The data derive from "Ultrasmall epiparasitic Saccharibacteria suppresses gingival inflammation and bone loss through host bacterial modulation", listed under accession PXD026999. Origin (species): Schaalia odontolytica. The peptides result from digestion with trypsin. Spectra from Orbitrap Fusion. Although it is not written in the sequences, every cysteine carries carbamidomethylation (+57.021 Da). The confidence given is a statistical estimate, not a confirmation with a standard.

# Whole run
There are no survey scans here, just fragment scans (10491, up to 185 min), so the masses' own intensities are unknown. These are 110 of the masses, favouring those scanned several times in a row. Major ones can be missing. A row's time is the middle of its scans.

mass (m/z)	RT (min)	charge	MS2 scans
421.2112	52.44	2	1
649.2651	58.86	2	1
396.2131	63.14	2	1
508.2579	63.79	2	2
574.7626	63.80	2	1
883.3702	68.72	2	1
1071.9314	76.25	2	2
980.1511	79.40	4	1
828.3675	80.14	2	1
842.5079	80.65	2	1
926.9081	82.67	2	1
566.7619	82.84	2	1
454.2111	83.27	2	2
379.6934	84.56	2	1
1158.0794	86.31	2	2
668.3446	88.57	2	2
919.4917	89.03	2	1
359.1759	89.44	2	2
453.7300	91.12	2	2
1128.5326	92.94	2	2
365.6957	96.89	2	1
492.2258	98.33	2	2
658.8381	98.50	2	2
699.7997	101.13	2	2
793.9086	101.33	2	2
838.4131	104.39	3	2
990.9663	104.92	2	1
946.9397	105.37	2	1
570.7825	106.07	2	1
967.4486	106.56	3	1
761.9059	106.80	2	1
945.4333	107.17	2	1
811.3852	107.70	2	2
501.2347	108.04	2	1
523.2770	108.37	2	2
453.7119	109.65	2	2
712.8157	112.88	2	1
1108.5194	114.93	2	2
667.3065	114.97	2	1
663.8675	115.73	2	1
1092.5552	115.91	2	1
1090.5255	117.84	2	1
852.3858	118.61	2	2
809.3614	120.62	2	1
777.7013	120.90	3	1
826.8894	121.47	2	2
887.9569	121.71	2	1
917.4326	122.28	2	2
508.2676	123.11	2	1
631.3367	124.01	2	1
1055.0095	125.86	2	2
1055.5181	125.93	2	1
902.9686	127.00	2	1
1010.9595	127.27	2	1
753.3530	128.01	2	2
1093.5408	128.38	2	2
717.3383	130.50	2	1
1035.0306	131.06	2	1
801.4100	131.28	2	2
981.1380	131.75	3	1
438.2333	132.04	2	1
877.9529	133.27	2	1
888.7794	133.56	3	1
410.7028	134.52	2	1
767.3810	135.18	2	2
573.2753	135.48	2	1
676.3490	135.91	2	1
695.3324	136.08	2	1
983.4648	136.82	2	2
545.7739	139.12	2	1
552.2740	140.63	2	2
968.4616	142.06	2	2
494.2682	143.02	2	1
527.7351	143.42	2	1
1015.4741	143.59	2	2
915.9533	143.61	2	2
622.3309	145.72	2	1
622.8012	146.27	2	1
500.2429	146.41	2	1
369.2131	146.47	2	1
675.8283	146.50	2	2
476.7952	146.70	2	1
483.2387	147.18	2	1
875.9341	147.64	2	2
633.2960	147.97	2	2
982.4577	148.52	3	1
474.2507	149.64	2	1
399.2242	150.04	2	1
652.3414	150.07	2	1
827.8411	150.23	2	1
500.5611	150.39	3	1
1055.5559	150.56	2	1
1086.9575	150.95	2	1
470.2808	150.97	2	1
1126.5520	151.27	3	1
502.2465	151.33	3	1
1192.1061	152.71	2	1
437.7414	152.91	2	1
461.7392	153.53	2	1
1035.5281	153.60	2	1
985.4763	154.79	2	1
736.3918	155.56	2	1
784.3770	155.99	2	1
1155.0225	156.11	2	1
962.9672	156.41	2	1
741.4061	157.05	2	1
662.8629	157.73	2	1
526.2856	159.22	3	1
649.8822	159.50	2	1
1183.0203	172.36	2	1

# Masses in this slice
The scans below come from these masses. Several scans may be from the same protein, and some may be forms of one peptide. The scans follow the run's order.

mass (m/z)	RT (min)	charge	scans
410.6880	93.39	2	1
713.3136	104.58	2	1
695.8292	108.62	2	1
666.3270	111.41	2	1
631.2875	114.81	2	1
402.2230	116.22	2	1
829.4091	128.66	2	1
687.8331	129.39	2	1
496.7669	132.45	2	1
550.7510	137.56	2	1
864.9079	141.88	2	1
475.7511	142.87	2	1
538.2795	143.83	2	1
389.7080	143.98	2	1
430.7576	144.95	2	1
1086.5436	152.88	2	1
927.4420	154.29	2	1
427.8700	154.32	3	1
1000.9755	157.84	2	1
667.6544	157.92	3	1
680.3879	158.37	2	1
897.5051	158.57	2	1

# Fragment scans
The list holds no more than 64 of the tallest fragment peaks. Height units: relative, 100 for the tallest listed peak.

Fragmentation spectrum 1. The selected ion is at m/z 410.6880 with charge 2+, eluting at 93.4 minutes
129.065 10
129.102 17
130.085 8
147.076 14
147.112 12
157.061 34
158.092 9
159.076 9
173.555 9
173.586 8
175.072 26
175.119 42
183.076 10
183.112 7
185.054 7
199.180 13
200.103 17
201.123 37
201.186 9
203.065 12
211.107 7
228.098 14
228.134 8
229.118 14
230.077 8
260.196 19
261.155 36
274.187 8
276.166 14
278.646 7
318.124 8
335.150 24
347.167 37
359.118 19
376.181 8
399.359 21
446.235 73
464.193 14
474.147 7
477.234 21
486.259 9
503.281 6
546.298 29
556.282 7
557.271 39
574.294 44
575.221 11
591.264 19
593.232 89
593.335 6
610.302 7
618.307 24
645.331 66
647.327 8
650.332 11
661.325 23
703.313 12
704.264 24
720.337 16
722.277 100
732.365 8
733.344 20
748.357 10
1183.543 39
Best candidate: SDDQDIK - likely
From: ABC transporter substrate-binding protein (APY09_06045, A0A0V8RSD4), if the peptide is right
Peak assignments:
129.065 10 none
129.102 17 y1-H2O
130.085 8 y1-NH3
147.076 14 none
147.112 12 y1
157.061 34 none
158.092 9 none
159.076 9 none
173.555 9 none
173.586 8 none
175.072 26 a2
175.119 42 none
183.076 10 none
183.112 7 none
185.054 7 b2-H2O
199.180 13 none
200.103 17 none
201.123 37 none
201.186 9 none
203.065 12 b2
211.107 7 none
228.098 14 none
228.134 8 none
229.118 14 none
230.077 8 none
260.196 19 y2
261.155 36 none
274.187 8 none
276.166 14 none
278.646 7 none
318.124 8 none
335.150 24 none
347.167 37 none
359.118 19 none
376.181 8 none
399.359 21 none
446.235 73 none
464.193 14 none
474.147 7 none
477.234 21 none
486.259 9 y4-NH3
503.281 6 y4
546.298 29 none
556.282 7 none
557.271 39 none
574.294 44 none
575.221 11 none
591.264 19 none
593.232 89 none
593.335 6 none
610.302 7 none
618.307 24 y5
645.331 66 none
647.327 8 none
650.332 11 none
661.325 23 none
703.313 12 none
704.264 24 none
720.337 16 none
722.277 100 none
732.365 8 none
733.344 20 none
748.357 10 none
1183.543 39 none

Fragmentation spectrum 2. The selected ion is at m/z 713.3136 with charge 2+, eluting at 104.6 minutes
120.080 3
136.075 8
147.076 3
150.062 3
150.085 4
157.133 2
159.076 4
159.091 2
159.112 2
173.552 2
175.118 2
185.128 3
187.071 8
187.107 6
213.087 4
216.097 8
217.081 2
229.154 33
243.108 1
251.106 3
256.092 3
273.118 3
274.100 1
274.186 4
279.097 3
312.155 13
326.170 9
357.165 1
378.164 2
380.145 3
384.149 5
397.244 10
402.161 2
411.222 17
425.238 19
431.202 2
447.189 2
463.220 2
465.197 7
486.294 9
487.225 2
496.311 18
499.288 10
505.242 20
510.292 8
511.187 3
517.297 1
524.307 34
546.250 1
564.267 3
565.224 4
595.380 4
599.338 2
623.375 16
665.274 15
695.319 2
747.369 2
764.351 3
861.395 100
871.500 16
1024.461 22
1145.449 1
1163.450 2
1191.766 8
Best candidate: DASQYPVCPTCK - probable
From: DUF3039 domain-containing protein (APY09_09765, A0A0V8RQT5)
Peak assignments:
120.080 3 none
136.075 8 immonium Y
147.076 3 none
150.062 3 none
150.085 4 none
157.133 2 none
159.076 4 a2
159.091 2 none
159.112 2 none
173.552 2 none
175.118 2 none
185.128 3 none
187.071 8 b2
187.107 6 none
213.087 4 none
216.097 8 none
217.081 2 none
229.154 33 none
243.108 1 none
251.106 3 none
256.092 3 b3-H2O
273.118 3 none
274.100 1 b3
274.186 4 none
279.097 3 none
312.155 13 none
326.170 9 none
357.165 1 none
378.164 2 none
380.145 3 none
384.149 5 b4-H2O
397.244 10 none
402.161 2 b4
411.222 17 none
425.238 19 none
431.202 2 y7^2
447.189 2 none
463.220 2 none
465.197 7 none
486.294 9 none
487.225 2 none
496.311 18 none
499.288 10 none
505.242 20 y4
510.292 8 none
511.187 3 none
517.297 1 none
524.307 34 none
546.250 1 none
564.267 3 none
565.224 4 b5
595.380 4 none
599.338 2 none
623.375 16 none
665.274 15 y5
695.319 2 none
747.369 2 none
764.351 3 y6
861.395 100 y7
871.500 16 none
1024.461 22 y8
1145.449 1 none
1163.450 2 none
1191.766 8 none

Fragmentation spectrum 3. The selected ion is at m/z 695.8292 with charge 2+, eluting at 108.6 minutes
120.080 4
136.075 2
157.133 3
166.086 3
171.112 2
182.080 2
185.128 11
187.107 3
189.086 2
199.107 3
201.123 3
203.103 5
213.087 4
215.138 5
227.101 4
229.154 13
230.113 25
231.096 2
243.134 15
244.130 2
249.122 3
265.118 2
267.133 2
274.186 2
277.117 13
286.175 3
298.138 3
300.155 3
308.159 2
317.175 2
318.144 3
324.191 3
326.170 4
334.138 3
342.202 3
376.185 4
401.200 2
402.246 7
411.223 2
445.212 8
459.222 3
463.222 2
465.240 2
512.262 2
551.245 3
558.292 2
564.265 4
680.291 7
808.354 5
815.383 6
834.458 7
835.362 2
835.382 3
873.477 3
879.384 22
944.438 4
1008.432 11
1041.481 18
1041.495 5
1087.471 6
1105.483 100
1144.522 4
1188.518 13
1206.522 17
Best candidate: LATPEAQEEM[+15.9949]QK - confident
From: ABC transporter substrate-binding protein (APY09_06045, A0A0V8RSD4)
Peak assignments:
120.080 4 none
136.075 2 none
157.133 3 a2
166.086 3 none
171.112 2 TP-CO internal
182.080 2 none
185.128 11 b2
187.107 3 none
189.086 2 none
199.107 3 TP internal
201.123 3 none
203.103 5 none
213.087 4 none
215.138 5 none
227.101 4 PE internal
229.154 13 none
230.113 25 none
231.096 2 none
243.134 15 none
244.130 2 none
249.122 3 none
265.118 2 none
267.133 2 none
274.186 2 none
277.117 13 none
286.175 3 b3
298.138 3 PEA internal
300.155 3 none
308.159 2 none
317.175 2 none
318.144 3 none
324.191 3 none
326.170 4 none
334.138 3 none
342.202 3 none
376.185 4 none
401.200 2 none
402.246 7 none
411.223 2 none
445.212 8 none
459.222 3 none
463.222 2 none
465.240 2 none
512.262 2 b5
551.245 3 y4
558.292 2 none
564.265 4 none
680.291 7 y5
808.354 5 y6
815.383 6 y7-CH4SO
834.458 7 none
835.362 2 none
835.382 3 none
873.477 3 none
879.384 22 y7
944.438 4 none
1008.432 11 y8
1041.481 18 y9-CH4SO
1041.495 5 none
1087.471 6 y9-H2O
1105.483 100 y9
1144.522 4 none
1188.518 13 y10-H2O
1206.522 17 y10

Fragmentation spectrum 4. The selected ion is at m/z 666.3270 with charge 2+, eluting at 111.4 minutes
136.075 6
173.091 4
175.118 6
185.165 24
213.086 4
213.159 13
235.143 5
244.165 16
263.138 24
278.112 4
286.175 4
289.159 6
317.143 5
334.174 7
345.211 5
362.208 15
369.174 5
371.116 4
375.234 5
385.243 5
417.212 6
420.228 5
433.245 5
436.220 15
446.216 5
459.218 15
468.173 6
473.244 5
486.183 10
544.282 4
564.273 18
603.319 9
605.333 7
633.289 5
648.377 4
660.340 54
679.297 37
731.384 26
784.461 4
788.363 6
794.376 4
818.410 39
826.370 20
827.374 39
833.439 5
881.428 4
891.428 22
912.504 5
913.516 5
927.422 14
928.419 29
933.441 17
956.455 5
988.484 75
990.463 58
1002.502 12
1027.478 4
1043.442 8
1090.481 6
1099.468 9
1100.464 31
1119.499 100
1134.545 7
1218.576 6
Best candidate: IVEGDSAGGSAVGGR - probable
From: DNA gyrase subunit B (gyrB_1, A0A6N2RUV7)
Peak assignments:
136.075 6 none
173.091 4 none
175.118 6 y1
185.165 24 a2
213.086 4 none
213.159 13 b2
235.143 5 none
244.165 16 none
263.138 24 none
278.112 4 none
286.175 4 none
289.159 6 y3
317.143 5 none
334.174 7 none
345.211 5 none
362.208 15 none
369.174 5 none
371.116 4 none
375.234 5 none
385.243 5 none
417.212 6 none
420.228 5 none
433.245 5 none
436.220 15 none
446.216 5 none
459.218 15 none
468.173 6 none
473.244 5 none
486.183 10 none
544.282 4 none
564.273 18 none
603.319 9 y7
605.333 7 none
633.289 5 none
648.377 4 none
660.340 54 y8
679.297 37 none
731.384 26 y9
784.461 4 none
788.363 6 none
794.376 4 none
818.410 39 y10
826.370 20 none
827.374 39 none
833.439 5 none
881.428 4 none
891.428 22 none
912.504 5 none
913.516 5 none
927.422 14 none
928.419 29 none
933.441 17 y11
956.455 5 none
988.484 75 none
990.463 58 y12
1002.502 12 none
1027.478 4 none
1043.442 8 none
1090.481 6 none
1099.468 9 none
1100.464 31 none
1119.499 100 y13
1134.545 7 none
1218.576 6 y14

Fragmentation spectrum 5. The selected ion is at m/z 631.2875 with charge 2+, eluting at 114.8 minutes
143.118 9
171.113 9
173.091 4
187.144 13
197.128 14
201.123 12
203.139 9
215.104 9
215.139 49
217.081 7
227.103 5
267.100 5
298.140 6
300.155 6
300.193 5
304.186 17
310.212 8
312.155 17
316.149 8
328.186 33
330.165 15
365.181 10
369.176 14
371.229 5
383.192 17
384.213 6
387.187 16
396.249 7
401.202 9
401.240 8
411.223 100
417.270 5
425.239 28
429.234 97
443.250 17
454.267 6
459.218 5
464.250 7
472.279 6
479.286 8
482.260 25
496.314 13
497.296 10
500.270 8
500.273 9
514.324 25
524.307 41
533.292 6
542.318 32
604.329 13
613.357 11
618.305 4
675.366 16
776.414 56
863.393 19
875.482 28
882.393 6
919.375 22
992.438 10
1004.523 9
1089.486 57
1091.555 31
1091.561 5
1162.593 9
Best candidate: ATPEAQEEMQK - unlikely
From: ABC transporter substrate-binding protein (APY09_06045, A0A0V8RSD4), if the peptide is right
Peak assignments:
143.118 9 none
171.113 9 none
173.091 4 b2
187.144 13 none
197.128 14 none
201.123 12 none
203.139 9 none
215.104 9 none
215.139 49 none
217.081 7 none
227.103 5 none
267.100 5 none
298.140 6 none
300.155 6 none
300.193 5 none
304.186 17 none
310.212 8 none
312.155 17 none
316.149 8 none
328.186 33 none
330.165 15 none
365.181 10 none
369.176 14 none
371.229 5 none
383.192 17 none
384.213 6 none
387.187 16 none
396.249 7 none
401.202 9 none
401.240 8 none
411.223 100 none
417.270 5 none
425.239 28 none
429.234 97 none
443.250 17 none
454.267 6 none
459.218 5 none
464.250 7 none
472.279 6 none
479.286 8 none
482.260 25 none
496.314 13 none
497.296 10 none
500.270 8 none
500.273 9 none
514.324 25 none
524.307 41 none
533.292 6 none
542.318 32 none
604.329 13 none
613.357 11 none
618.305 4 none
675.366 16 none
776.414 56 none
863.393 19 y7
875.482 28 none
882.393 6 none
919.375 22 none
992.438 10 y8
1004.523 9 none
1089.486 57 y9
1091.555 31 none
1091.561 5 none
1162.593 9 none

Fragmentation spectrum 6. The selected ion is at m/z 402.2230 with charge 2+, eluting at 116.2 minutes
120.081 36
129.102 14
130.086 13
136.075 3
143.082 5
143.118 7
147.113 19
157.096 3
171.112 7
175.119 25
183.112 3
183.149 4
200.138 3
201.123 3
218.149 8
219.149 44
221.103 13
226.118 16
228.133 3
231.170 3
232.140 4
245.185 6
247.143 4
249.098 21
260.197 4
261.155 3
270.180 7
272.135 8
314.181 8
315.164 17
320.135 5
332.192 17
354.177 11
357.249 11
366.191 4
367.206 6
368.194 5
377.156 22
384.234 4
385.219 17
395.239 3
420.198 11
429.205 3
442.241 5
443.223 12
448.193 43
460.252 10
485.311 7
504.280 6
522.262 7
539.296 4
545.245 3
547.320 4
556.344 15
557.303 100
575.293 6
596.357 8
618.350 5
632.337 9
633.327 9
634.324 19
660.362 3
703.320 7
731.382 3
Best candidate: FVPQQGK - likely
From: Oligoribonuclease (APY09_06865, A0A0V8RSW3), if the peptide is right
Peak assignments:
120.081 36 immonium F
129.102 14 y1-H2O
130.086 13 y1-NH3
136.075 3 none
143.082 5 none
143.118 7 none
147.113 19 y1
157.096 3 none
171.112 7 none
175.119 25 none
183.112 3 none
183.149 4 none
200.138 3 none
201.123 3 none
218.149 8 none
219.149 44 a2
221.103 13 none
226.118 16 none
228.133 3 none
231.170 3 none
232.140 4 none
245.185 6 none
247.143 4 b2
249.098 21 none
260.197 4 none
261.155 3 none
270.180 7 none
272.135 8 none
314.181 8 y3-H2O
315.164 17 y3-NH3
320.135 5 none
332.192 17 y3
354.177 11 PQQ internal
357.249 11 none
366.191 4 none
367.206 6 none
368.194 5 none
377.156 22 none
384.234 4 none
385.219 17 none
395.239 3 none
420.198 11 none
429.205 3 none
442.241 5 y4-H2O
443.223 12 y4-NH3
448.193 43 none
460.252 10 y4
485.311 7 none
504.280 6 none
522.262 7 none
539.296 4 none
545.245 3 none
547.320 4 none
556.344 15 none
557.303 100 y5
575.293 6 none
596.357 8 none
618.350 5 none
632.337 9 none
633.327 9 none
634.324 19 none
660.362 3 none
703.320 7 none
731.382 3 none

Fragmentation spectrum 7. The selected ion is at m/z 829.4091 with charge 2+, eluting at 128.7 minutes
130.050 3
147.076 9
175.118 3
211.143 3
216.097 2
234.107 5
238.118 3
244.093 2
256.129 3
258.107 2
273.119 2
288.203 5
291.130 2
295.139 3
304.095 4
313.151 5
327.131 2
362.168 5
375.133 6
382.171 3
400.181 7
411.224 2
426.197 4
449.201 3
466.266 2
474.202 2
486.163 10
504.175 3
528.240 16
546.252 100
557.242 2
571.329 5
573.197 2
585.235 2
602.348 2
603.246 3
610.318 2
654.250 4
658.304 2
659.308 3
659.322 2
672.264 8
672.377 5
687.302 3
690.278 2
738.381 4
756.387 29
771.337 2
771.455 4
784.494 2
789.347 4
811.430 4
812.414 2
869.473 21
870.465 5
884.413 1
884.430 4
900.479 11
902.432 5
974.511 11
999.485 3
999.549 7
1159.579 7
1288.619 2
Best candidate: EAGMDVSVLPIPSAGSQ - confident
From: ABC transporter substrate-binding protein (APY09_06045, A0A0V8RSD4)
Peak assignments:
130.050 3 y1-NH3
147.076 9 y1
175.118 3 none
211.143 3 LP internal
216.097 2 y2-H2O
234.107 5 y2
238.118 3 PSA-H2O internal
244.093 2 none
256.129 3 PSA internal
258.107 2 b3
273.119 2 y3-H2O
288.203 5 none
291.130 2 y3
295.139 3 none
304.095 4 GMD internal
313.151 5 PSAG internal
327.131 2 none
362.168 5 y4
375.133 6 AGMD internal
382.171 3 none
400.181 7 PSAGS internal
411.224 2 none
426.197 4 none
449.201 3 y5
466.266 2 PIPSA internal
474.202 2 none
486.163 10 b5-H2O
504.175 3 b5
528.240 16 y6-H2O
546.252 100 y6
557.242 2 none
571.329 5 none
573.197 2 none
585.235 2 b6-H2O
602.348 2 none
603.246 3 b6
610.318 2 none
654.250 4 none
658.304 2 none
659.308 3 none
659.322 2 none
672.264 8 b7-H2O
672.377 5 none
687.302 3 none
690.278 2 b7
738.381 4 y8-H2O
756.387 29 y8
771.337 2 b8-H2O
771.455 4 none
784.494 2 none
789.347 4 b8
811.430 4 none
812.414 2 none
869.473 21 y9
870.465 5 none
884.413 1 b9-H2O
884.430 4 none
900.479 11 none
902.432 5 b9
974.511 11 none
999.485 3 b10
999.549 7 none
1159.579 7 none
1288.619 2 none

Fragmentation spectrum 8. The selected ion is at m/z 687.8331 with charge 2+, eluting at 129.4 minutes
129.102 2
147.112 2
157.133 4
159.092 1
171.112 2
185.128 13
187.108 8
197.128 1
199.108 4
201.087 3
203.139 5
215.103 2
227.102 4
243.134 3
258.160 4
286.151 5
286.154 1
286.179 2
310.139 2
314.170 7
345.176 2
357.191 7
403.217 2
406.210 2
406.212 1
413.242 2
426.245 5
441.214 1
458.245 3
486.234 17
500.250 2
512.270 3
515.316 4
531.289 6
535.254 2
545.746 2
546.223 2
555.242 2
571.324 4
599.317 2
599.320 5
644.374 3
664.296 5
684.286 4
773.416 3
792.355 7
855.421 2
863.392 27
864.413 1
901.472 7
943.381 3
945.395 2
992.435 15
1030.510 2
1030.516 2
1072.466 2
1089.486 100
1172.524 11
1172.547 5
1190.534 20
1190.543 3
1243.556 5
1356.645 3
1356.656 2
Relative to scan 3, the neutral mass is about 15.99 Da lighter. The peaks in common include that scan's b2, b3 and b5. Moved by the same mass: that scan's y4 to 535.254, y5 to 664.296, y6 to 792.355, y7 to 863.392, y8 to 992.435.
Best candidate: LATPEAQEEMQK - confident
From: ABC transporter substrate-binding protein (APY09_06045, A0A0V8RSD4)
Peak assignments:
129.102 2 y1-H2O
147.112 2 y1
157.133 4 a2
159.092 1 none
171.112 2 TP-CO internal
185.128 13 b2
187.108 8 none
197.128 1 none
199.108 4 TP internal
201.087 3 EA internal
203.139 5 none
215.103 2 none
227.102 4 PE internal
243.134 3 none
258.160 4 none
286.151 5 none
286.154 1 none
286.179 2 b3
310.139 2 none
314.170 7 none
345.176 2 none
357.191 7 none
403.217 2 none
406.210 2 none
406.212 1 y3
413.242 2 none
426.245 5 none
441.214 1 none
458.245 3 none
486.234 17 none
500.250 2 none
512.270 3 b5
515.316 4 none
531.289 6 none
535.254 2 y4
545.746 2 none
546.223 2 none
555.242 2 PEAQE internal
571.324 4 none
599.317 2 none
599.320 5 none
644.374 3 none
664.296 5 y5
684.286 4 PEAQEE internal
773.416 3 none
792.355 7 y6
855.421 2 none
863.392 27 y7
864.413 1 none
901.472 7 none
943.381 3 none
945.395 2 none
992.435 15 y8
1030.510 2 none
1030.516 2 none
1072.466 2 y9-NH3
1089.486 100 y9
1172.524 11 y10-H2O
1172.547 5 none
1190.534 20 y10
1190.543 3 none
1243.556 5 y11-H2O
1356.645 3 none
1356.656 2 none

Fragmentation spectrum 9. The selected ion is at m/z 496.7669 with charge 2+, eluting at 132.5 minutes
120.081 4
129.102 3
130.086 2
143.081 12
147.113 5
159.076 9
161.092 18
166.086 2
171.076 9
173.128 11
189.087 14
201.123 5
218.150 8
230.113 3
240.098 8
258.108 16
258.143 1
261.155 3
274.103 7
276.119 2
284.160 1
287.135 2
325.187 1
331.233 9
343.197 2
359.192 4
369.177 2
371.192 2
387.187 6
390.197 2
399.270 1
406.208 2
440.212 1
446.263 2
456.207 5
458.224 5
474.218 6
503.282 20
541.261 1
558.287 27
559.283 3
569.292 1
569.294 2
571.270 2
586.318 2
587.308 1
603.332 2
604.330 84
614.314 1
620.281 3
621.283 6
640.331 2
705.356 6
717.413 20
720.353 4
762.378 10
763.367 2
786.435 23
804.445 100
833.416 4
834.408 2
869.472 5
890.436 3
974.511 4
Best candidate: STSITGDIAK - confident
From: ABC transporter substrate-binding protein (APY09_06045, A0A0V8RSD4)
Peak assignments:
120.081 4 none
129.102 3 y1-H2O
130.086 2 y1-NH3
143.081 12 none
147.113 5 y1
159.076 9 TG internal
161.092 18 a2
166.086 2 none
171.076 9 b2-H2O
173.128 11 none
189.087 14 b2
201.123 5 y2-NH3
218.150 8 y2
230.113 3 none
240.098 8 none
258.108 16 b3-H2O
258.143 1 none
261.155 3 none
274.103 7 TGD internal
276.119 2 b3
284.160 1 none
287.135 2 none
325.187 1 none
331.233 9 y3
343.197 2 none
359.192 4 SITG internal
369.177 2 none
371.192 2 b4-H2O
387.187 6 ITGD internal
390.197 2 none
399.270 1 none
406.208 2 none
440.212 1 none
446.263 2 y4
456.207 5 none
458.224 5 none
474.218 6 none
503.282 20 y5
541.261 1 none
558.287 27 none
559.283 3 none
569.292 1 none
569.294 2 none
571.270 2 none
586.318 2 y6-H2O
587.308 1 y6-NH3
603.332 2 none
604.330 84 y6
614.314 1 none
620.281 3 none
621.283 6 none
640.331 2 none
705.356 6 none
717.413 20 y7
720.353 4 none
762.378 10 none
763.367 2 none
786.435 23 y8-H2O
804.445 100 y8
833.416 4 none
834.408 2 none
869.472 5 none
890.436 3 none
974.511 4 none

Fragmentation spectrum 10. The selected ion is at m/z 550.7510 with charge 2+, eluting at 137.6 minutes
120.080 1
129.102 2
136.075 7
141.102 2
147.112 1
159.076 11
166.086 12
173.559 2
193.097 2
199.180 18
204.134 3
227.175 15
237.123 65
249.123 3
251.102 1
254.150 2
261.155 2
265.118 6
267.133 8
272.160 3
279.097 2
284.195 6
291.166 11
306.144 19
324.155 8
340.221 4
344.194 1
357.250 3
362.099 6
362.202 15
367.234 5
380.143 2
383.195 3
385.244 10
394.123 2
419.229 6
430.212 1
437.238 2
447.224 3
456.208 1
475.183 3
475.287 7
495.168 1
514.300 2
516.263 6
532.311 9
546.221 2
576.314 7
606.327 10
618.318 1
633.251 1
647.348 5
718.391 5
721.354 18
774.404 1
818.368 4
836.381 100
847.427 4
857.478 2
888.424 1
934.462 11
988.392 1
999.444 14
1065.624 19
Best candidate: TYDDMIASGK - confident
From: ABC transporter substrate-binding protein (APY09_06045, A0A0V8RSD4)
Peak assignments:
120.080 1 none
129.102 2 y1-H2O
136.075 7 immonium Y
141.102 2 none
147.112 1 y1
159.076 11 AS internal
166.086 12 none
173.559 2 none
193.097 2 none
199.180 18 none
204.134 3 y2
227.175 15 none
237.123 65 a2
249.123 3 none
251.102 1 YD-CO internal
254.150 2 IAS-H2O internal
261.155 2 none
265.118 6 b2
267.133 8 none
272.160 3 IAS internal
279.097 2 YD internal
284.195 6 none
291.166 11 y3
306.144 19 none
324.155 8 none
340.221 4 none
344.194 1 y4-H2O
357.250 3 none
362.099 6 DDM internal
362.202 15 y4
367.234 5 none
380.143 2 b3
383.195 3 none
385.244 10 none
394.123 2 YDD internal
419.229 6 none
430.212 1 none
437.238 2 none
447.224 3 none
456.208 1 none
475.183 3 DDMI internal
475.287 7 y5
495.168 1 b4
514.300 2 none
516.263 6 none
532.311 9 none
546.221 2 none
576.314 7 none
606.327 10 y6
618.318 1 none
633.251 1 none
647.348 5 none
718.391 5 none
721.354 18 y7
774.404 1 none
818.368 4 y8-H2O
836.381 100 y8
847.427 4 none
857.478 2 none
888.424 1 none
934.462 11 none
988.392 1 none
999.444 14 y9
1065.624 19 none

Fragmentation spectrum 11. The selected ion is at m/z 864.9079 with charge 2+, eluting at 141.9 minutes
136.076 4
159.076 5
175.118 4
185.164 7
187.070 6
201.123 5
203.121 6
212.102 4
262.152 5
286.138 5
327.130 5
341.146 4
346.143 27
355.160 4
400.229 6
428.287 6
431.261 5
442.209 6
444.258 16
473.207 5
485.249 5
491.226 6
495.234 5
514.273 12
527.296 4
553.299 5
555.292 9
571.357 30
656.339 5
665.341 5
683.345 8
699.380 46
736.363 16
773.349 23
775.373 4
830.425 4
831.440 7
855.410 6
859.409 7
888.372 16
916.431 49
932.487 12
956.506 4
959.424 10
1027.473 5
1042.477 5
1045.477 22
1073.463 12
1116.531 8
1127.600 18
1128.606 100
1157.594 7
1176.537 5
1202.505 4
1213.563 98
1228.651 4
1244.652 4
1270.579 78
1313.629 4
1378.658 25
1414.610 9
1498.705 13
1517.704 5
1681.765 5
Best candidate: unidentified

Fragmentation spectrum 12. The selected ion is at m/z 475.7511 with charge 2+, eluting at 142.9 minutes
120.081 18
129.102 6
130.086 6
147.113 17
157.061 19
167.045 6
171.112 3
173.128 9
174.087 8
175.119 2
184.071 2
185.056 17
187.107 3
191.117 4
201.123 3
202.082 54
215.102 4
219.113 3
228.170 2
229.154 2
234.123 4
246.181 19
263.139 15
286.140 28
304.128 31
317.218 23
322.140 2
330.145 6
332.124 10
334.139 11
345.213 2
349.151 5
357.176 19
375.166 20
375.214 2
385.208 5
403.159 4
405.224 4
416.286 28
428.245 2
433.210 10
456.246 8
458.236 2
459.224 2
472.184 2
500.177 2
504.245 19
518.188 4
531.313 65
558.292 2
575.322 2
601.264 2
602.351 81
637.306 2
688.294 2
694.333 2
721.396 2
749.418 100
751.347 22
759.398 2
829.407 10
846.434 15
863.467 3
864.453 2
Best candidate: SNFADVAVK - confident
From: ABC transporter substrate-binding protein (APY09_06045, A0A0V8RSD4)
Peak assignments:
120.081 18 immonium F
129.102 6 y1-H2O
130.086 6 y1-NH3
147.113 17 y1
157.061 19 none
167.045 6 none
171.112 3 VA internal
173.128 9 none
174.087 8 a2
175.119 2 none
184.071 2 b2-H2O
185.056 17 b2-NH3
187.107 3 DV-CO internal
191.117 4 FA-CO internal
201.123 3 none
202.082 54 b2
215.102 4 DV internal
219.113 3 FA internal
228.170 2 y2-H2O
229.154 2 y2-NH3
234.123 4 none
246.181 19 y2
263.139 15 none
286.140 28 ADV internal
304.128 31 none
317.218 23 y3
322.140 2 none
330.145 6 none
332.124 10 b3-NH3
334.139 11 FAD internal
345.213 2 none
349.151 5 b3
357.176 19 ADVA internal
375.166 20 none
375.214 2 y7^2
385.208 5 DVAV internal
403.159 4 b4-NH3
405.224 4 none
416.286 28 y4
428.245 2 none
433.210 10 FADV internal
456.246 8 none
458.236 2 none
459.224 2 none
472.184 2 none
500.177 2 none
504.245 19 none
518.188 4 b5-NH3
531.313 65 y5
558.292 2 none
575.322 2 none
601.264 2 none
602.351 81 y6
637.306 2 none
688.294 2 b7-NH3
694.333 2 none
721.396 2 none
749.418 100 y7
751.347 22 none
759.398 2 none
829.407 10 none
846.434 15 y8-NH3
863.467 3 y8
864.453 2 none

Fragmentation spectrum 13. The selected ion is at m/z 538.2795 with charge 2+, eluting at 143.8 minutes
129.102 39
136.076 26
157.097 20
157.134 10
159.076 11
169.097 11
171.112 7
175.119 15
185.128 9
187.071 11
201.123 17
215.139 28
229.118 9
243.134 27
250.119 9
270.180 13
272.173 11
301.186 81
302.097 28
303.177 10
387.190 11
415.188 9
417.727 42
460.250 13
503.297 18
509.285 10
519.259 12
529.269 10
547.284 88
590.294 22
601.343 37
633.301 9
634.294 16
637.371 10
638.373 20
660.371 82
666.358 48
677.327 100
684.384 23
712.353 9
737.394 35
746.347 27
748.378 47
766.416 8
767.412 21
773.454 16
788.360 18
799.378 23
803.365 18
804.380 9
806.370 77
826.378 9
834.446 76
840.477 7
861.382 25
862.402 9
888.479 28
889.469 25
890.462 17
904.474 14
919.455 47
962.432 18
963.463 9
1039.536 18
Best candidate: GVLESASMPGK - probable
From: DNA gyrase subunit B (gyrB_1, A0A6N2RUV7)
Peak assignments:
129.102 39 a2
136.076 26 none
157.097 20 b2
157.134 10 none
159.076 11 none
169.097 11 none
171.112 7 none
175.119 15 none
185.128 9 none
187.071 11 none
201.123 17 none
215.139 28 none
229.118 9 none
243.134 27 none
250.119 9 none
270.180 13 b3
272.173 11 none
301.186 81 y3
302.097 28 none
303.177 10 none
387.190 11 none
415.188 9 none
417.727 42 none
460.250 13 none
503.297 18 none
509.285 10 none
519.259 12 y5
529.269 10 prec-H2O^2
547.284 88 none
590.294 22 y6
601.343 37 none
633.301 9 none
634.294 16 none
637.371 10 none
638.373 20 none
660.371 82 none
666.358 48 none
677.327 100 y7
684.384 23 none
712.353 9 none
737.394 35 none
746.347 27 none
748.378 47 none
766.416 8 none
767.412 21 none
773.454 16 none
788.360 18 y8-H2O
799.378 23 none
803.365 18 none
804.380 9 none
806.370 77 y8
826.378 9 none
834.446 76 none
840.477 7 none
861.382 25 none
862.402 9 none
888.479 28 none
889.469 25 none
890.462 17 none
904.474 14 none
919.455 47 y9
962.432 18 none
963.463 9 none
1039.536 18 none

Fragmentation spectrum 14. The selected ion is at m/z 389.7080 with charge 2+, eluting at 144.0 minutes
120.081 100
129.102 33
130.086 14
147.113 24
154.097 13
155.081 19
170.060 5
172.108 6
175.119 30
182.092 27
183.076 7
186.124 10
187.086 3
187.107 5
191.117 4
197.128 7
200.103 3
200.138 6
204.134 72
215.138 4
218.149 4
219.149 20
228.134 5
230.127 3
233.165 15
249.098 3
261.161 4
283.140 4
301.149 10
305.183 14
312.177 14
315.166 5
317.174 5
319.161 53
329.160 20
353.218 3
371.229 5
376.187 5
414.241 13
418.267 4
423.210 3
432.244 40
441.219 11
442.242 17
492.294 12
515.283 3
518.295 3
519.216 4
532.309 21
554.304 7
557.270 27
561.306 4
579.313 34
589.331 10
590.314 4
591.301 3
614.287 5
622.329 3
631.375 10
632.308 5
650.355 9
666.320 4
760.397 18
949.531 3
Best candidate: QAFLDGK - confident
From: ABC transporter substrate-binding protein (APY09_06045, A0A0V8RSD4)
Peak assignments:
120.081 100 immonium F
129.102 33 y1-H2O
130.086 14 y1-NH3
147.113 24 y1
154.097 13 none
155.081 19 none
170.060 5 none
172.108 6 a2
175.119 30 none
182.092 27 b2-H2O
183.076 7 b2-NH3
186.124 10 y2-H2O
187.086 3 none
187.107 5 y2-NH3
191.117 4 none
197.128 7 none
200.103 3 b2
200.138 6 none
204.134 72 y2
215.138 4 none
218.149 4 none
219.149 20 none
228.134 5 none
230.127 3 none
233.165 15 FL-CO internal
249.098 3 none
261.161 4 FL internal
283.140 4 none
301.149 10 y3-H2O
305.183 14 none
312.177 14 none
315.166 5 none
317.174 5 none
319.161 53 y3
329.160 20 b3-H2O
353.218 3 none
371.229 5 none
376.187 5 FLD internal
414.241 13 none
418.267 4 none
423.210 3 none
432.244 40 y4
441.219 11 none
442.242 17 b4-H2O
492.294 12 none
515.283 3 none
518.295 3 none
519.216 4 none
532.309 21 none
554.304 7 none
557.270 27 b5-H2O
561.306 4 y5-H2O
579.313 34 y5
589.331 10 none
590.314 4 none
591.301 3 none
614.287 5 b6-H2O
622.329 3 none
631.375 10 none
632.308 5 b6
650.355 9 y6
666.320 4 none
760.397 18 none
949.531 3 none

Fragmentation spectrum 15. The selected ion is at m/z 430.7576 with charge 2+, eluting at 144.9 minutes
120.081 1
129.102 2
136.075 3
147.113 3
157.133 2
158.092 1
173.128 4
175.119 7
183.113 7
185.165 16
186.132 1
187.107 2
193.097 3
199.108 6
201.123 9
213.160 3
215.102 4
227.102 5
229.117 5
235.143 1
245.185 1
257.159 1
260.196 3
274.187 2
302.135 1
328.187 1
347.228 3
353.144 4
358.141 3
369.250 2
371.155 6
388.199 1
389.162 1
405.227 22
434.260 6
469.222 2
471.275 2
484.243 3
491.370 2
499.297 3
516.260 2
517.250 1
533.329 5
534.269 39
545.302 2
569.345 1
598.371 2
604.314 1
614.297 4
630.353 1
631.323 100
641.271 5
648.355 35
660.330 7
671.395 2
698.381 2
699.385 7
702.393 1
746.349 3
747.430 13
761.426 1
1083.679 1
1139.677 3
Best candidate: LVDVSSIK - confident
From: Oligoribonuclease (APY09_06865, A0A0V8RSW3)
Peak assignments:
120.081 1 none
129.102 2 y1-H2O
136.075 3 none
147.113 3 y1
157.133 2 none
158.092 1 none
173.128 4 SI-CO internal
175.119 7 none
183.113 7 SI-H2O internal
185.165 16 a2
186.132 1 none
187.107 2 VS internal
193.097 3 none
199.108 6 none
201.123 9 SI internal
213.160 3 b2
215.102 4 VD internal
227.102 5 none
229.117 5 none
235.143 1 none
245.185 1 none
257.159 1 none
260.196 3 y2
274.187 2 none
302.135 1 DVS internal
328.187 1 b3
347.228 3 y3
353.144 4 none
358.141 3 none
369.250 2 none
371.155 6 none
388.199 1 none
389.162 1 none
405.227 22 none
434.260 6 y4
469.222 2 none
471.275 2 none
484.243 3 none
491.370 2 none
499.297 3 none
516.260 2 none
517.250 1 none
533.329 5 y5
534.269 39 none
545.302 2 none
569.345 1 none
598.371 2 none
604.314 1 none
614.297 4 none
630.353 1 none
631.323 100 y6-NH3
641.271 5 none
648.355 35 y6
660.330 7 none
671.395 2 none
698.381 2 none
699.385 7 none
702.393 1 none
746.349 3 none
747.430 13 y7
761.426 1 none
1083.679 1 none
1139.677 3 none

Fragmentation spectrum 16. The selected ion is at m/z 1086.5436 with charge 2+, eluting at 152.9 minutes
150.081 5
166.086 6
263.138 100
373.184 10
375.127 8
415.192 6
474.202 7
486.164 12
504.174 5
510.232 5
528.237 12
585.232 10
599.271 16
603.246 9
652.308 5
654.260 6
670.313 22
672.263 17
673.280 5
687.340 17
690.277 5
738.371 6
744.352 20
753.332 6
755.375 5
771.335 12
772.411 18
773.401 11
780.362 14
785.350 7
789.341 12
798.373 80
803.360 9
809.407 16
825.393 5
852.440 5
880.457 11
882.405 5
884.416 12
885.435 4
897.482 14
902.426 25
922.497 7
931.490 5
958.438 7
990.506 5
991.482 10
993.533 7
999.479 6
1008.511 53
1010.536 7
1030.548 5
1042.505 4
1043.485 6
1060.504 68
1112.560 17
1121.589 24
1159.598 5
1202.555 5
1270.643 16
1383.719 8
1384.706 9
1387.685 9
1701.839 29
Compared with scan 7, the neutral mass is about 514.27 Da heavier. Shared peaks include that scan's b5, b6, b7, b8, b9 and b10. Moved by the same mass: that scan's y6 to 1060.504 (y11 here), y8 to 1270.643 (y13 here), y9 to 1383.719 (y14 here).
Best candidate: EAGMDVSVLPIPSAGSQAAQPF - probable
From: ABC transporter substrate-binding protein (APY09_06045, A0A0V8RSD4)
Peak assignments:
150.081 5 none
166.086 6 y1
263.138 100 y2
373.184 10 y3-H2O
375.127 8 none
415.192 6 none
474.202 7 none
486.164 12 b5-H2O
504.174 5 b5
510.232 5 none
528.237 12 PSAGSQ internal
585.232 10 b6-H2O
599.271 16 none
603.246 9 b6
652.308 5 none
654.260 6 none
670.313 22 none
672.263 17 b7-H2O
673.280 5 none
687.340 17 none
690.277 5 b7
738.371 6 none
744.352 20 none
753.332 6 none
755.375 5 none
771.335 12 b8-H2O
772.411 18 none
773.401 11 none
780.362 14 none
785.350 7 none
789.341 12 b8
798.373 80 none
803.360 9 none
809.407 16 none
825.393 5 none
852.440 5 none
880.457 11 none
882.405 5 none
884.416 12 b9-H2O
885.435 4 none
897.482 14 none
902.426 25 b9
922.497 7 none
931.490 5 none
958.438 7 none
990.506 5 none
991.482 10 none
993.533 7 none
999.479 6 b10
1008.511 53 none
1010.536 7 none
1030.548 5 none
1042.505 4 y11-H2O
1043.485 6 y11-NH3
1060.504 68 y11
1112.560 17 b11
1121.589 24 none
1159.598 5 none
1202.555 5 none
1270.643 16 y13
1383.719 8 y14
1384.706 9 none
1387.685 9 none
1701.839 29 none

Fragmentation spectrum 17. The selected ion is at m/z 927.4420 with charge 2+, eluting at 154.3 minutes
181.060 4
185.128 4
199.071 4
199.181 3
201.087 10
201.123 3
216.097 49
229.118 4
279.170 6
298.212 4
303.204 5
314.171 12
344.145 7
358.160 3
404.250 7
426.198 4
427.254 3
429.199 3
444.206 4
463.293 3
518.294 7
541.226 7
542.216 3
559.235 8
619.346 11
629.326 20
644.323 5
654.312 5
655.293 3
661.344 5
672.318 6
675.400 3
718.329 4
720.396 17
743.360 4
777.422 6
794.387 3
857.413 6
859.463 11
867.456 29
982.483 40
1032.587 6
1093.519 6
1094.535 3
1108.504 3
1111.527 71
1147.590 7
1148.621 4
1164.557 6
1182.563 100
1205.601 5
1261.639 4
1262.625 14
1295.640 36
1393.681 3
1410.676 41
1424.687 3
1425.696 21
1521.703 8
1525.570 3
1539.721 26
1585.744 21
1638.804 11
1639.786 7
Best candidate: SQVEDLAEDFTTNTGVK - confident
From: ABC transporter substrate-binding protein (APY09_06045, A0A0V8RSD4)
Peak assignments:
181.060 4 none
185.128 4 LA internal
199.071 4 b2-NH3
199.181 3 none
201.087 10 AE internal
201.123 3 VE-CO internal
216.097 49 b2
229.118 4 VE internal
279.170 6 none
298.212 4 none
303.204 5 y3
314.171 12 LAE internal
344.145 7 VED internal
358.160 3 EDL internal
404.250 7 y4
426.198 4 b4-H2O
427.254 3 none
429.199 3 EDLA internal
444.206 4 b4
463.293 3 none
518.294 7 y5
541.226 7 b5-H2O
542.216 3 b5-NH3
559.235 8 b5
619.346 11 y6
629.326 20 none
644.323 5 a6
654.312 5 b6-H2O
655.293 3 b6-NH3
661.344 5 none
672.318 6 b6
675.400 3 none
718.329 4 none
720.396 17 y7
743.360 4 b7
777.422 6 none
794.387 3 none
857.413 6 none
859.463 11 none
867.456 29 y8
982.483 40 y9
1032.587 6 none
1093.519 6 y10-H2O
1094.535 3 none
1108.504 3 none
1111.527 71 y10
1147.590 7 none
1148.621 4 none
1164.557 6 y11-H2O
1182.563 100 y11
1205.601 5 none
1261.639 4 none
1262.625 14 none
1295.640 36 y12
1393.681 3 none
1410.676 41 y13
1424.687 3 none
1425.696 21 none
1521.703 8 y14-H2O
1525.570 3 none
1539.721 26 y14
1585.744 21 none
1638.804 11 y15
1639.786 7 none

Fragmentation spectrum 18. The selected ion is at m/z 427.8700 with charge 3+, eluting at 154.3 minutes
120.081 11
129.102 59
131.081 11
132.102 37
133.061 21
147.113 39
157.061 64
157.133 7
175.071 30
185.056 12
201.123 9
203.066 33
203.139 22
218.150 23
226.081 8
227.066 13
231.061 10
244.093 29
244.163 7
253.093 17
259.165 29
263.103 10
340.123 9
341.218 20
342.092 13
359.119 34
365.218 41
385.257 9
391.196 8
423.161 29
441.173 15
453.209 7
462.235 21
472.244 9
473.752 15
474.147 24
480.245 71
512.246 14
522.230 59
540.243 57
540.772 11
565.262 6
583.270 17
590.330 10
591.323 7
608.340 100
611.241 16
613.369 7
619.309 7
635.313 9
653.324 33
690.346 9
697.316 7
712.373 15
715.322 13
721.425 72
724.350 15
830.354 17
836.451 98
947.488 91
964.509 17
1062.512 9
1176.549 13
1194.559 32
Best candidate: SDDQDIKDFAK - confident
From: ABC transporter substrate-binding protein (APY09_06045, A0A0V8RSD4)
Peak assignments:
120.081 11 immonium F
129.102 59 y1-H2O
131.081 11 none
132.102 37 none
133.061 21 none
147.113 39 y1
157.061 64 none
157.133 7 none
175.071 30 a2
185.056 12 b2-H2O
201.123 9 y2-NH3
203.066 33 b2
203.139 22 none
218.150 23 y2
226.081 8 none
227.066 13 none
231.061 10 DD internal
244.093 29 DQ internal
244.163 7 none
253.093 17 none
259.165 29 none
263.103 10 DF internal
340.123 9 none
341.218 20 none
342.092 13 none
359.119 34 DDQ internal
365.218 41 y3
385.257 9 none
391.196 8 KDF internal
423.161 29 none
441.173 15 none
453.209 7 none
462.235 21 y4-H2O
472.244 9 none
473.752 15 y8-H2O^2
474.147 24 DDQD internal
480.245 71 y4
512.246 14 none
522.230 59 none
540.243 57 none
540.772 11 none
565.262 6 none
583.270 17 none
590.330 10 y5-H2O
591.323 7 none
608.340 100 y5
611.241 16 none
613.369 7 none
619.309 7 none
635.313 9 none
653.324 33 none
690.346 9 none
697.316 7 none
712.373 15 none
715.322 13 none
721.425 72 y6
724.350 15 none
830.354 17 none
836.451 98 y7
947.488 91 y8-NH3
964.509 17 y8
1062.512 9 y9-NH3
1176.549 13 y10-H2O
1194.559 32 y10

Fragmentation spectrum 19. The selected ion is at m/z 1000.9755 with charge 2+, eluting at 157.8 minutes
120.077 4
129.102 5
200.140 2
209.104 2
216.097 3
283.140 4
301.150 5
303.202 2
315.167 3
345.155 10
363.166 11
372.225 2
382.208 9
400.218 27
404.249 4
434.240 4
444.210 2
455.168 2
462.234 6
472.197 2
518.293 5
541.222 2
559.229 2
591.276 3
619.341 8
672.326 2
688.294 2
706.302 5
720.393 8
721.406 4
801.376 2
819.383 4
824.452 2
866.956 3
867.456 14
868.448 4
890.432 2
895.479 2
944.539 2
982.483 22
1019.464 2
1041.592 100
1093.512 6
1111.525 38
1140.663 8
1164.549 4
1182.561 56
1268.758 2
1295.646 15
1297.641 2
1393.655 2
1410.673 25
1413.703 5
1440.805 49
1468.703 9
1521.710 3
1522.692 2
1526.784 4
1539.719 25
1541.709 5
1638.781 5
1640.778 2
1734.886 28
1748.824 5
Against scan 17, this peptide measures about 147.07 Da heavier. Shared peaks include that scan's y8, y9, y10, y11, y12, y13, y14 and y15. Moved by the same mass: scan 17's b2 to 363.166 (b3 here), b4 to 591.276 (b5 here), b5 to 706.302 (b6 here), b6 to 819.383 (b7 here), b7 to 890.432 (b8 here).
Best candidate: FSQVEDLAEDFTTNTGVK - confident
From: ABC transporter substrate-binding protein (APY09_06045, A0A0V8RSD4)
Peak assignments:
120.077 4 none
129.102 5 y1-H2O
200.140 2 none
209.104 2 none
216.097 3 SQ internal
283.140 4 none
301.150 5 none
303.202 2 y3
315.167 3 SQV internal
345.155 10 b3-H2O
363.166 11 b3
372.225 2 none
382.208 9 none
400.218 27 none
404.249 4 y4
434.240 4 a4
444.210 2 SQVE internal
455.168 2 none
462.234 6 b4
472.197 2 none
518.293 5 y5
541.222 2 none
559.229 2 none
591.276 3 b5
619.341 8 y6
672.326 2 none
688.294 2 b6-H2O
706.302 5 b6
720.393 8 y7
721.406 4 none
801.376 2 b7-H2O
819.383 4 b7
824.452 2 none
866.956 3 none
867.456 14 y8
868.448 4 none
890.432 2 b8
895.479 2 none
944.539 2 none
982.483 22 y9
1019.464 2 b9
1041.592 100 none
1093.512 6 y10-H2O
1111.525 38 y10
1140.663 8 none
1164.549 4 y11-H2O
1182.561 56 y11
1268.758 2 none
1295.646 15 y12
1297.641 2 none
1393.655 2 y13-NH3
1410.673 25 y13
1413.703 5 none
1440.805 49 none
1468.703 9 none
1521.710 3 y14-H2O
1522.692 2 y14-NH3
1526.784 4 none
1539.719 25 y14
1541.709 5 none
1638.781 5 y15
1640.778 2 none
1734.886 28 none
1748.824 5 y16-H2O

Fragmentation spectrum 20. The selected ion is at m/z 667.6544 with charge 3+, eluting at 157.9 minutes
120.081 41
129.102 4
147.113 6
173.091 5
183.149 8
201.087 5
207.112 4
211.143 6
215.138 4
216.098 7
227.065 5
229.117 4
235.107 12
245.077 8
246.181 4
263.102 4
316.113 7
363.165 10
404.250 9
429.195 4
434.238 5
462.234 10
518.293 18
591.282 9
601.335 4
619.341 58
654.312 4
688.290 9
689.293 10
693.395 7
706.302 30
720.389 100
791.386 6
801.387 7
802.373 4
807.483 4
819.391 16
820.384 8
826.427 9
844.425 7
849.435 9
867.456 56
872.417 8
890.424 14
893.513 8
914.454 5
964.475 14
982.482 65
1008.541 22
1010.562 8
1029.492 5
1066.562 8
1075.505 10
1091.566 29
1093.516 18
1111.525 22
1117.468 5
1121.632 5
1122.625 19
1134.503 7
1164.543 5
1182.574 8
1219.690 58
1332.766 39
The same neutral mass as scan 19, in a different charge state and at about the same time. Recurring here: that scan's y4, y5, y6, y7, y8, y9, y10 and y11.
Best candidate: FSQVEDLAEDFTTNTGVK - confident
From: ABC transporter substrate-binding protein (APY09_06045, A0A0V8RSD4)
Peak assignments:
120.081 41 immonium F
129.102 4 y1-H2O
147.113 6 y1
173.091 5 AE-CO internal
183.149 8 none
201.087 5 AE internal
207.112 4 a2
211.143 6 none
215.138 4 none
216.098 7 SQ internal
227.065 5 ED-H2O internal
229.117 4 VE internal
235.107 12 b2
245.077 8 ED internal
246.181 4 y2
263.102 4 DF internal
316.113 7 AED internal
363.165 10 b3
404.250 9 y4
429.195 4 EDLA internal
434.238 5 y8^2
462.234 10 b4
518.293 18 y5
591.282 9 b5
601.335 4 y6-H2O
619.341 58 y6
654.312 4 none
688.290 9 b6-H2O
689.293 10 none
693.395 7 none
706.302 30 b6
720.389 100 y7
791.386 6 none
801.387 7 none
802.373 4 none
807.483 4 none
819.391 16 b7
820.384 8 none
826.427 9 none
844.425 7 none
849.435 9 none
867.456 56 y8
872.417 8 b8-H2O
890.424 14 b8
893.513 8 none
914.454 5 none
964.475 14 y9-H2O
982.482 65 y9
1008.541 22 none
1010.562 8 none
1029.492 5 none
1066.562 8 none
1075.505 10 none
1091.566 29 none
1093.516 18 y10-H2O
1111.525 22 y10
1117.468 5 b10-NH3
1121.632 5 none
1122.625 19 none
1134.503 7 b10
1164.543 5 y11-H2O
1182.574 8 y11
1219.690 58 none
1332.766 39 none

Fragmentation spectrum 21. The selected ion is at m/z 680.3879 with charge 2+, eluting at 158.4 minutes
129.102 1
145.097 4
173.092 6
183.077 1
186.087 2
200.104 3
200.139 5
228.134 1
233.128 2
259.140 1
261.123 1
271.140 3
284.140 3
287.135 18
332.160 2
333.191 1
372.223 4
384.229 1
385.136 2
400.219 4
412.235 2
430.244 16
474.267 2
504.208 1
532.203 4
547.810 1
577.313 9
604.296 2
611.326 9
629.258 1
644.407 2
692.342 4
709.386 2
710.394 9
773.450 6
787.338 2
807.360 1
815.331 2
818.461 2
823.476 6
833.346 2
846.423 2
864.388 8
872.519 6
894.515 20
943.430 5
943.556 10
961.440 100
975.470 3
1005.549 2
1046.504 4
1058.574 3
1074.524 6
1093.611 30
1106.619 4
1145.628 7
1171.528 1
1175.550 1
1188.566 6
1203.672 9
Best candidate: GVPYAVESVALVR - probable
From: ABC transporter substrate-binding protein (APY09_06045, A0A0V8RSD4)
Peak assignments:
129.102 1 a2
145.097 4 none
173.092 6 none
183.077 1 none
186.087 2 none
200.104 3 none
200.139 5 none
228.134 1 none
233.128 2 none
259.140 1 none
261.123 1 none
271.140 3 none
284.140 3 none
287.135 18 none
332.160 2 none
333.191 1 none
372.223 4 none
384.229 1 none
385.136 2 none
400.219 4 none
412.235 2 none
430.244 16 none
474.267 2 none
504.208 1 none
532.203 4 none
547.810 1 none
577.313 9 none
604.296 2 none
611.326 9 none
629.258 1 none
644.407 2 y6
692.342 4 none
709.386 2 none
710.394 9 none
773.450 6 y7
787.338 2 none
807.360 1 none
815.331 2 none
818.461 2 none
823.476 6 none
833.346 2 none
846.423 2 none
864.388 8 none
872.519 6 y8
894.515 20 none
943.430 5 none
943.556 10 y9
961.440 100 none
975.470 3 none
1005.549 2 none
1046.504 4 none
1058.574 3 none
1074.524 6 none
1093.611 30 none
1106.619 4 y10
1145.628 7 none
1171.528 1 none
1175.550 1 none
1188.566 6 none
1203.672 9 y11

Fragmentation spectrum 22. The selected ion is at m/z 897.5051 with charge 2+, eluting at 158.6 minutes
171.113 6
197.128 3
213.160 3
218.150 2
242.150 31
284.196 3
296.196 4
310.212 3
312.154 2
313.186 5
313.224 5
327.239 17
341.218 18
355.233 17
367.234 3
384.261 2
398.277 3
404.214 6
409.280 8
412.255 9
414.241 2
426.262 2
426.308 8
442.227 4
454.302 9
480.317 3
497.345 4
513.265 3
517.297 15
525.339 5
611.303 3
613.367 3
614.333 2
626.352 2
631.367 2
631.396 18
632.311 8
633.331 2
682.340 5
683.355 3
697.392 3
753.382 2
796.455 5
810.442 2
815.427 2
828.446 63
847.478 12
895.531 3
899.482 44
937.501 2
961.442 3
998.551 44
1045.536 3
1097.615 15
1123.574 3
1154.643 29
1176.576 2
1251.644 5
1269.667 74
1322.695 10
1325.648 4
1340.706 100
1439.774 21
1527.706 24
Best candidate: LGALVAN[+0.9840]GVVAPVDLGEAK - confident
From: ABC transporter substrate-binding protein (APY09_06045, A0A0V8RSD4)
Peak assignments:
171.113 6 b2
197.128 3 PV internal
213.160 3 LV internal
218.150 2 y2
242.150 31 b3
284.196 3 ALV internal
296.196 4 none
310.212 3 none
312.154 2 PVD internal
313.186 5 none
313.224 5 none
327.239 17 a4
341.218 18 GALV internal
355.233 17 b4
367.234 3 VVAP internal
384.261 2 none
398.277 3 none
404.214 6 y4
409.280 8 none
412.255 9 none
414.241 2 none
426.262 2 none
426.308 8 a5
442.227 4 none
454.302 9 b5
480.317 3 none
497.345 4 a6
513.265 3 none
517.297 15 y5
525.339 5 b6
611.303 3 PVDLGE internal
613.367 3 none
614.333 2 none
626.352 2 none
631.367 2 none
631.396 18 none
632.311 8 none
633.331 2 none
682.340 5 none
683.355 3 none
697.392 3 b8
753.382 2 none
796.455 5 b9
810.442 2 y8-H2O
815.427 2 none
828.446 63 y8
847.478 12 none
895.531 3 b10
899.482 44 y9
937.501 2 none
961.442 3 none
998.551 44 y10
1045.536 3 none
1097.615 15 y11
1123.574 3 none
1154.643 29 y12
1176.576 2 none
1251.644 5 none
1269.667 74 y13
1322.695 10 y14-H2O
1325.648 4 none
1340.706 100 y14
1439.774 21 y15
1527.706 24 none

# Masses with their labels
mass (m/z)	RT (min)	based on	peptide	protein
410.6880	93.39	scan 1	SDDQDIK (uncertain)	ABC transporter substrate-binding protein (A0A0V8RSD4), if the peptide is right
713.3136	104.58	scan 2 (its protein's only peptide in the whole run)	DASQYPVCPTCK	DUF3039 domain-containing protein (A0A0V8RQT5) (rests on one peptide)
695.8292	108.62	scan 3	LATPEAQEEM[+15.9949]QK	ABC transporter substrate-binding protein (A0A0V8RSD4)
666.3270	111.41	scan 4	IVEGDSAGGSAVGGR	DNA gyrase subunit B (A0A6N2RUV7)
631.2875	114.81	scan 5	ATPEAQEEMQK (only a guess)	ABC transporter substrate-binding protein (A0A0V8RSD4), if the peptide is right
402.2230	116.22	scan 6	FVPQQGK (uncertain)	Oligoribonuclease (A0A0V8RSW3), if the peptide is right
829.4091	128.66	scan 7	EAGMDVSVLPIPSAGSQ	ABC transporter substrate-binding protein (A0A0V8RSD4)
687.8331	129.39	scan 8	LATPEAQEEMQK	ABC transporter substrate-binding protein (A0A0V8RSD4)
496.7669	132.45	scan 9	STSITGDIAK	ABC transporter substrate-binding protein (A0A0V8RSD4)
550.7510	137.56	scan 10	TYDDMIASGK	ABC transporter substrate-binding protein (A0A0V8RSD4)
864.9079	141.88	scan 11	unknown	-
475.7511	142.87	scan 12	SNFADVAVK	ABC transporter substrate-binding protein (A0A0V8RSD4)
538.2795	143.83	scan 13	GVLESASMPGK	DNA gyrase subunit B (A0A6N2RUV7)
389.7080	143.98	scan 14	QAFLDGK	ABC transporter substrate-binding protein (A0A0V8RSD4)
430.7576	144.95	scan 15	LVDVSSIK	Oligoribonuclease (A0A0V8RSW3)
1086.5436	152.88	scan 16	EAGMDVSVLPIPSAGSQAAQPF	ABC transporter substrate-binding protein (A0A0V8RSD4)
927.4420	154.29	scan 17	SQVEDLAEDFTTNTGVK	ABC transporter substrate-binding protein (A0A0V8RSD4)
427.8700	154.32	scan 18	SDDQDIKDFAK	ABC transporter substrate-binding protein (A0A0V8RSD4)
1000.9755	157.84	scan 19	FSQVEDLAEDFTTNTGVK	ABC transporter substrate-binding protein (A0A0V8RSD4)
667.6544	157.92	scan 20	FSQVEDLAEDFTTNTGVK	ABC transporter substrate-binding protein (A0A0V8RSD4)
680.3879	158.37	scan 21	GVPYAVESVALVR	ABC transporter substrate-binding protein (A0A0V8RSD4)
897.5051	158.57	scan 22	LGALVAN[+0.9840]GVVAPVDLGEAK	ABC transporter substrate-binding protein (A0A0V8RSD4)

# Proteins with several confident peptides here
- Scans 3, 7, 8, 9, 10, 12, 14, 16, 17, 18, 19, 20, 21 and 22: 12 peptides of ABC transporter substrate-binding protein (APY09_06045, A0A0V8RSD4). These scans cover residues 51-68, 103-130, 140-152, 163-172, 241-257, 273-294, 319-330 and 345-355 of its 408 residues. Scans 1 and 5 may belong here too.
- Scans 4 and 13: 2 peptides of DNA gyrase subunit B (gyrB_1, A0A6N2RUV7). These scans cover residues 432-442 and 458-472 of its 676 residues.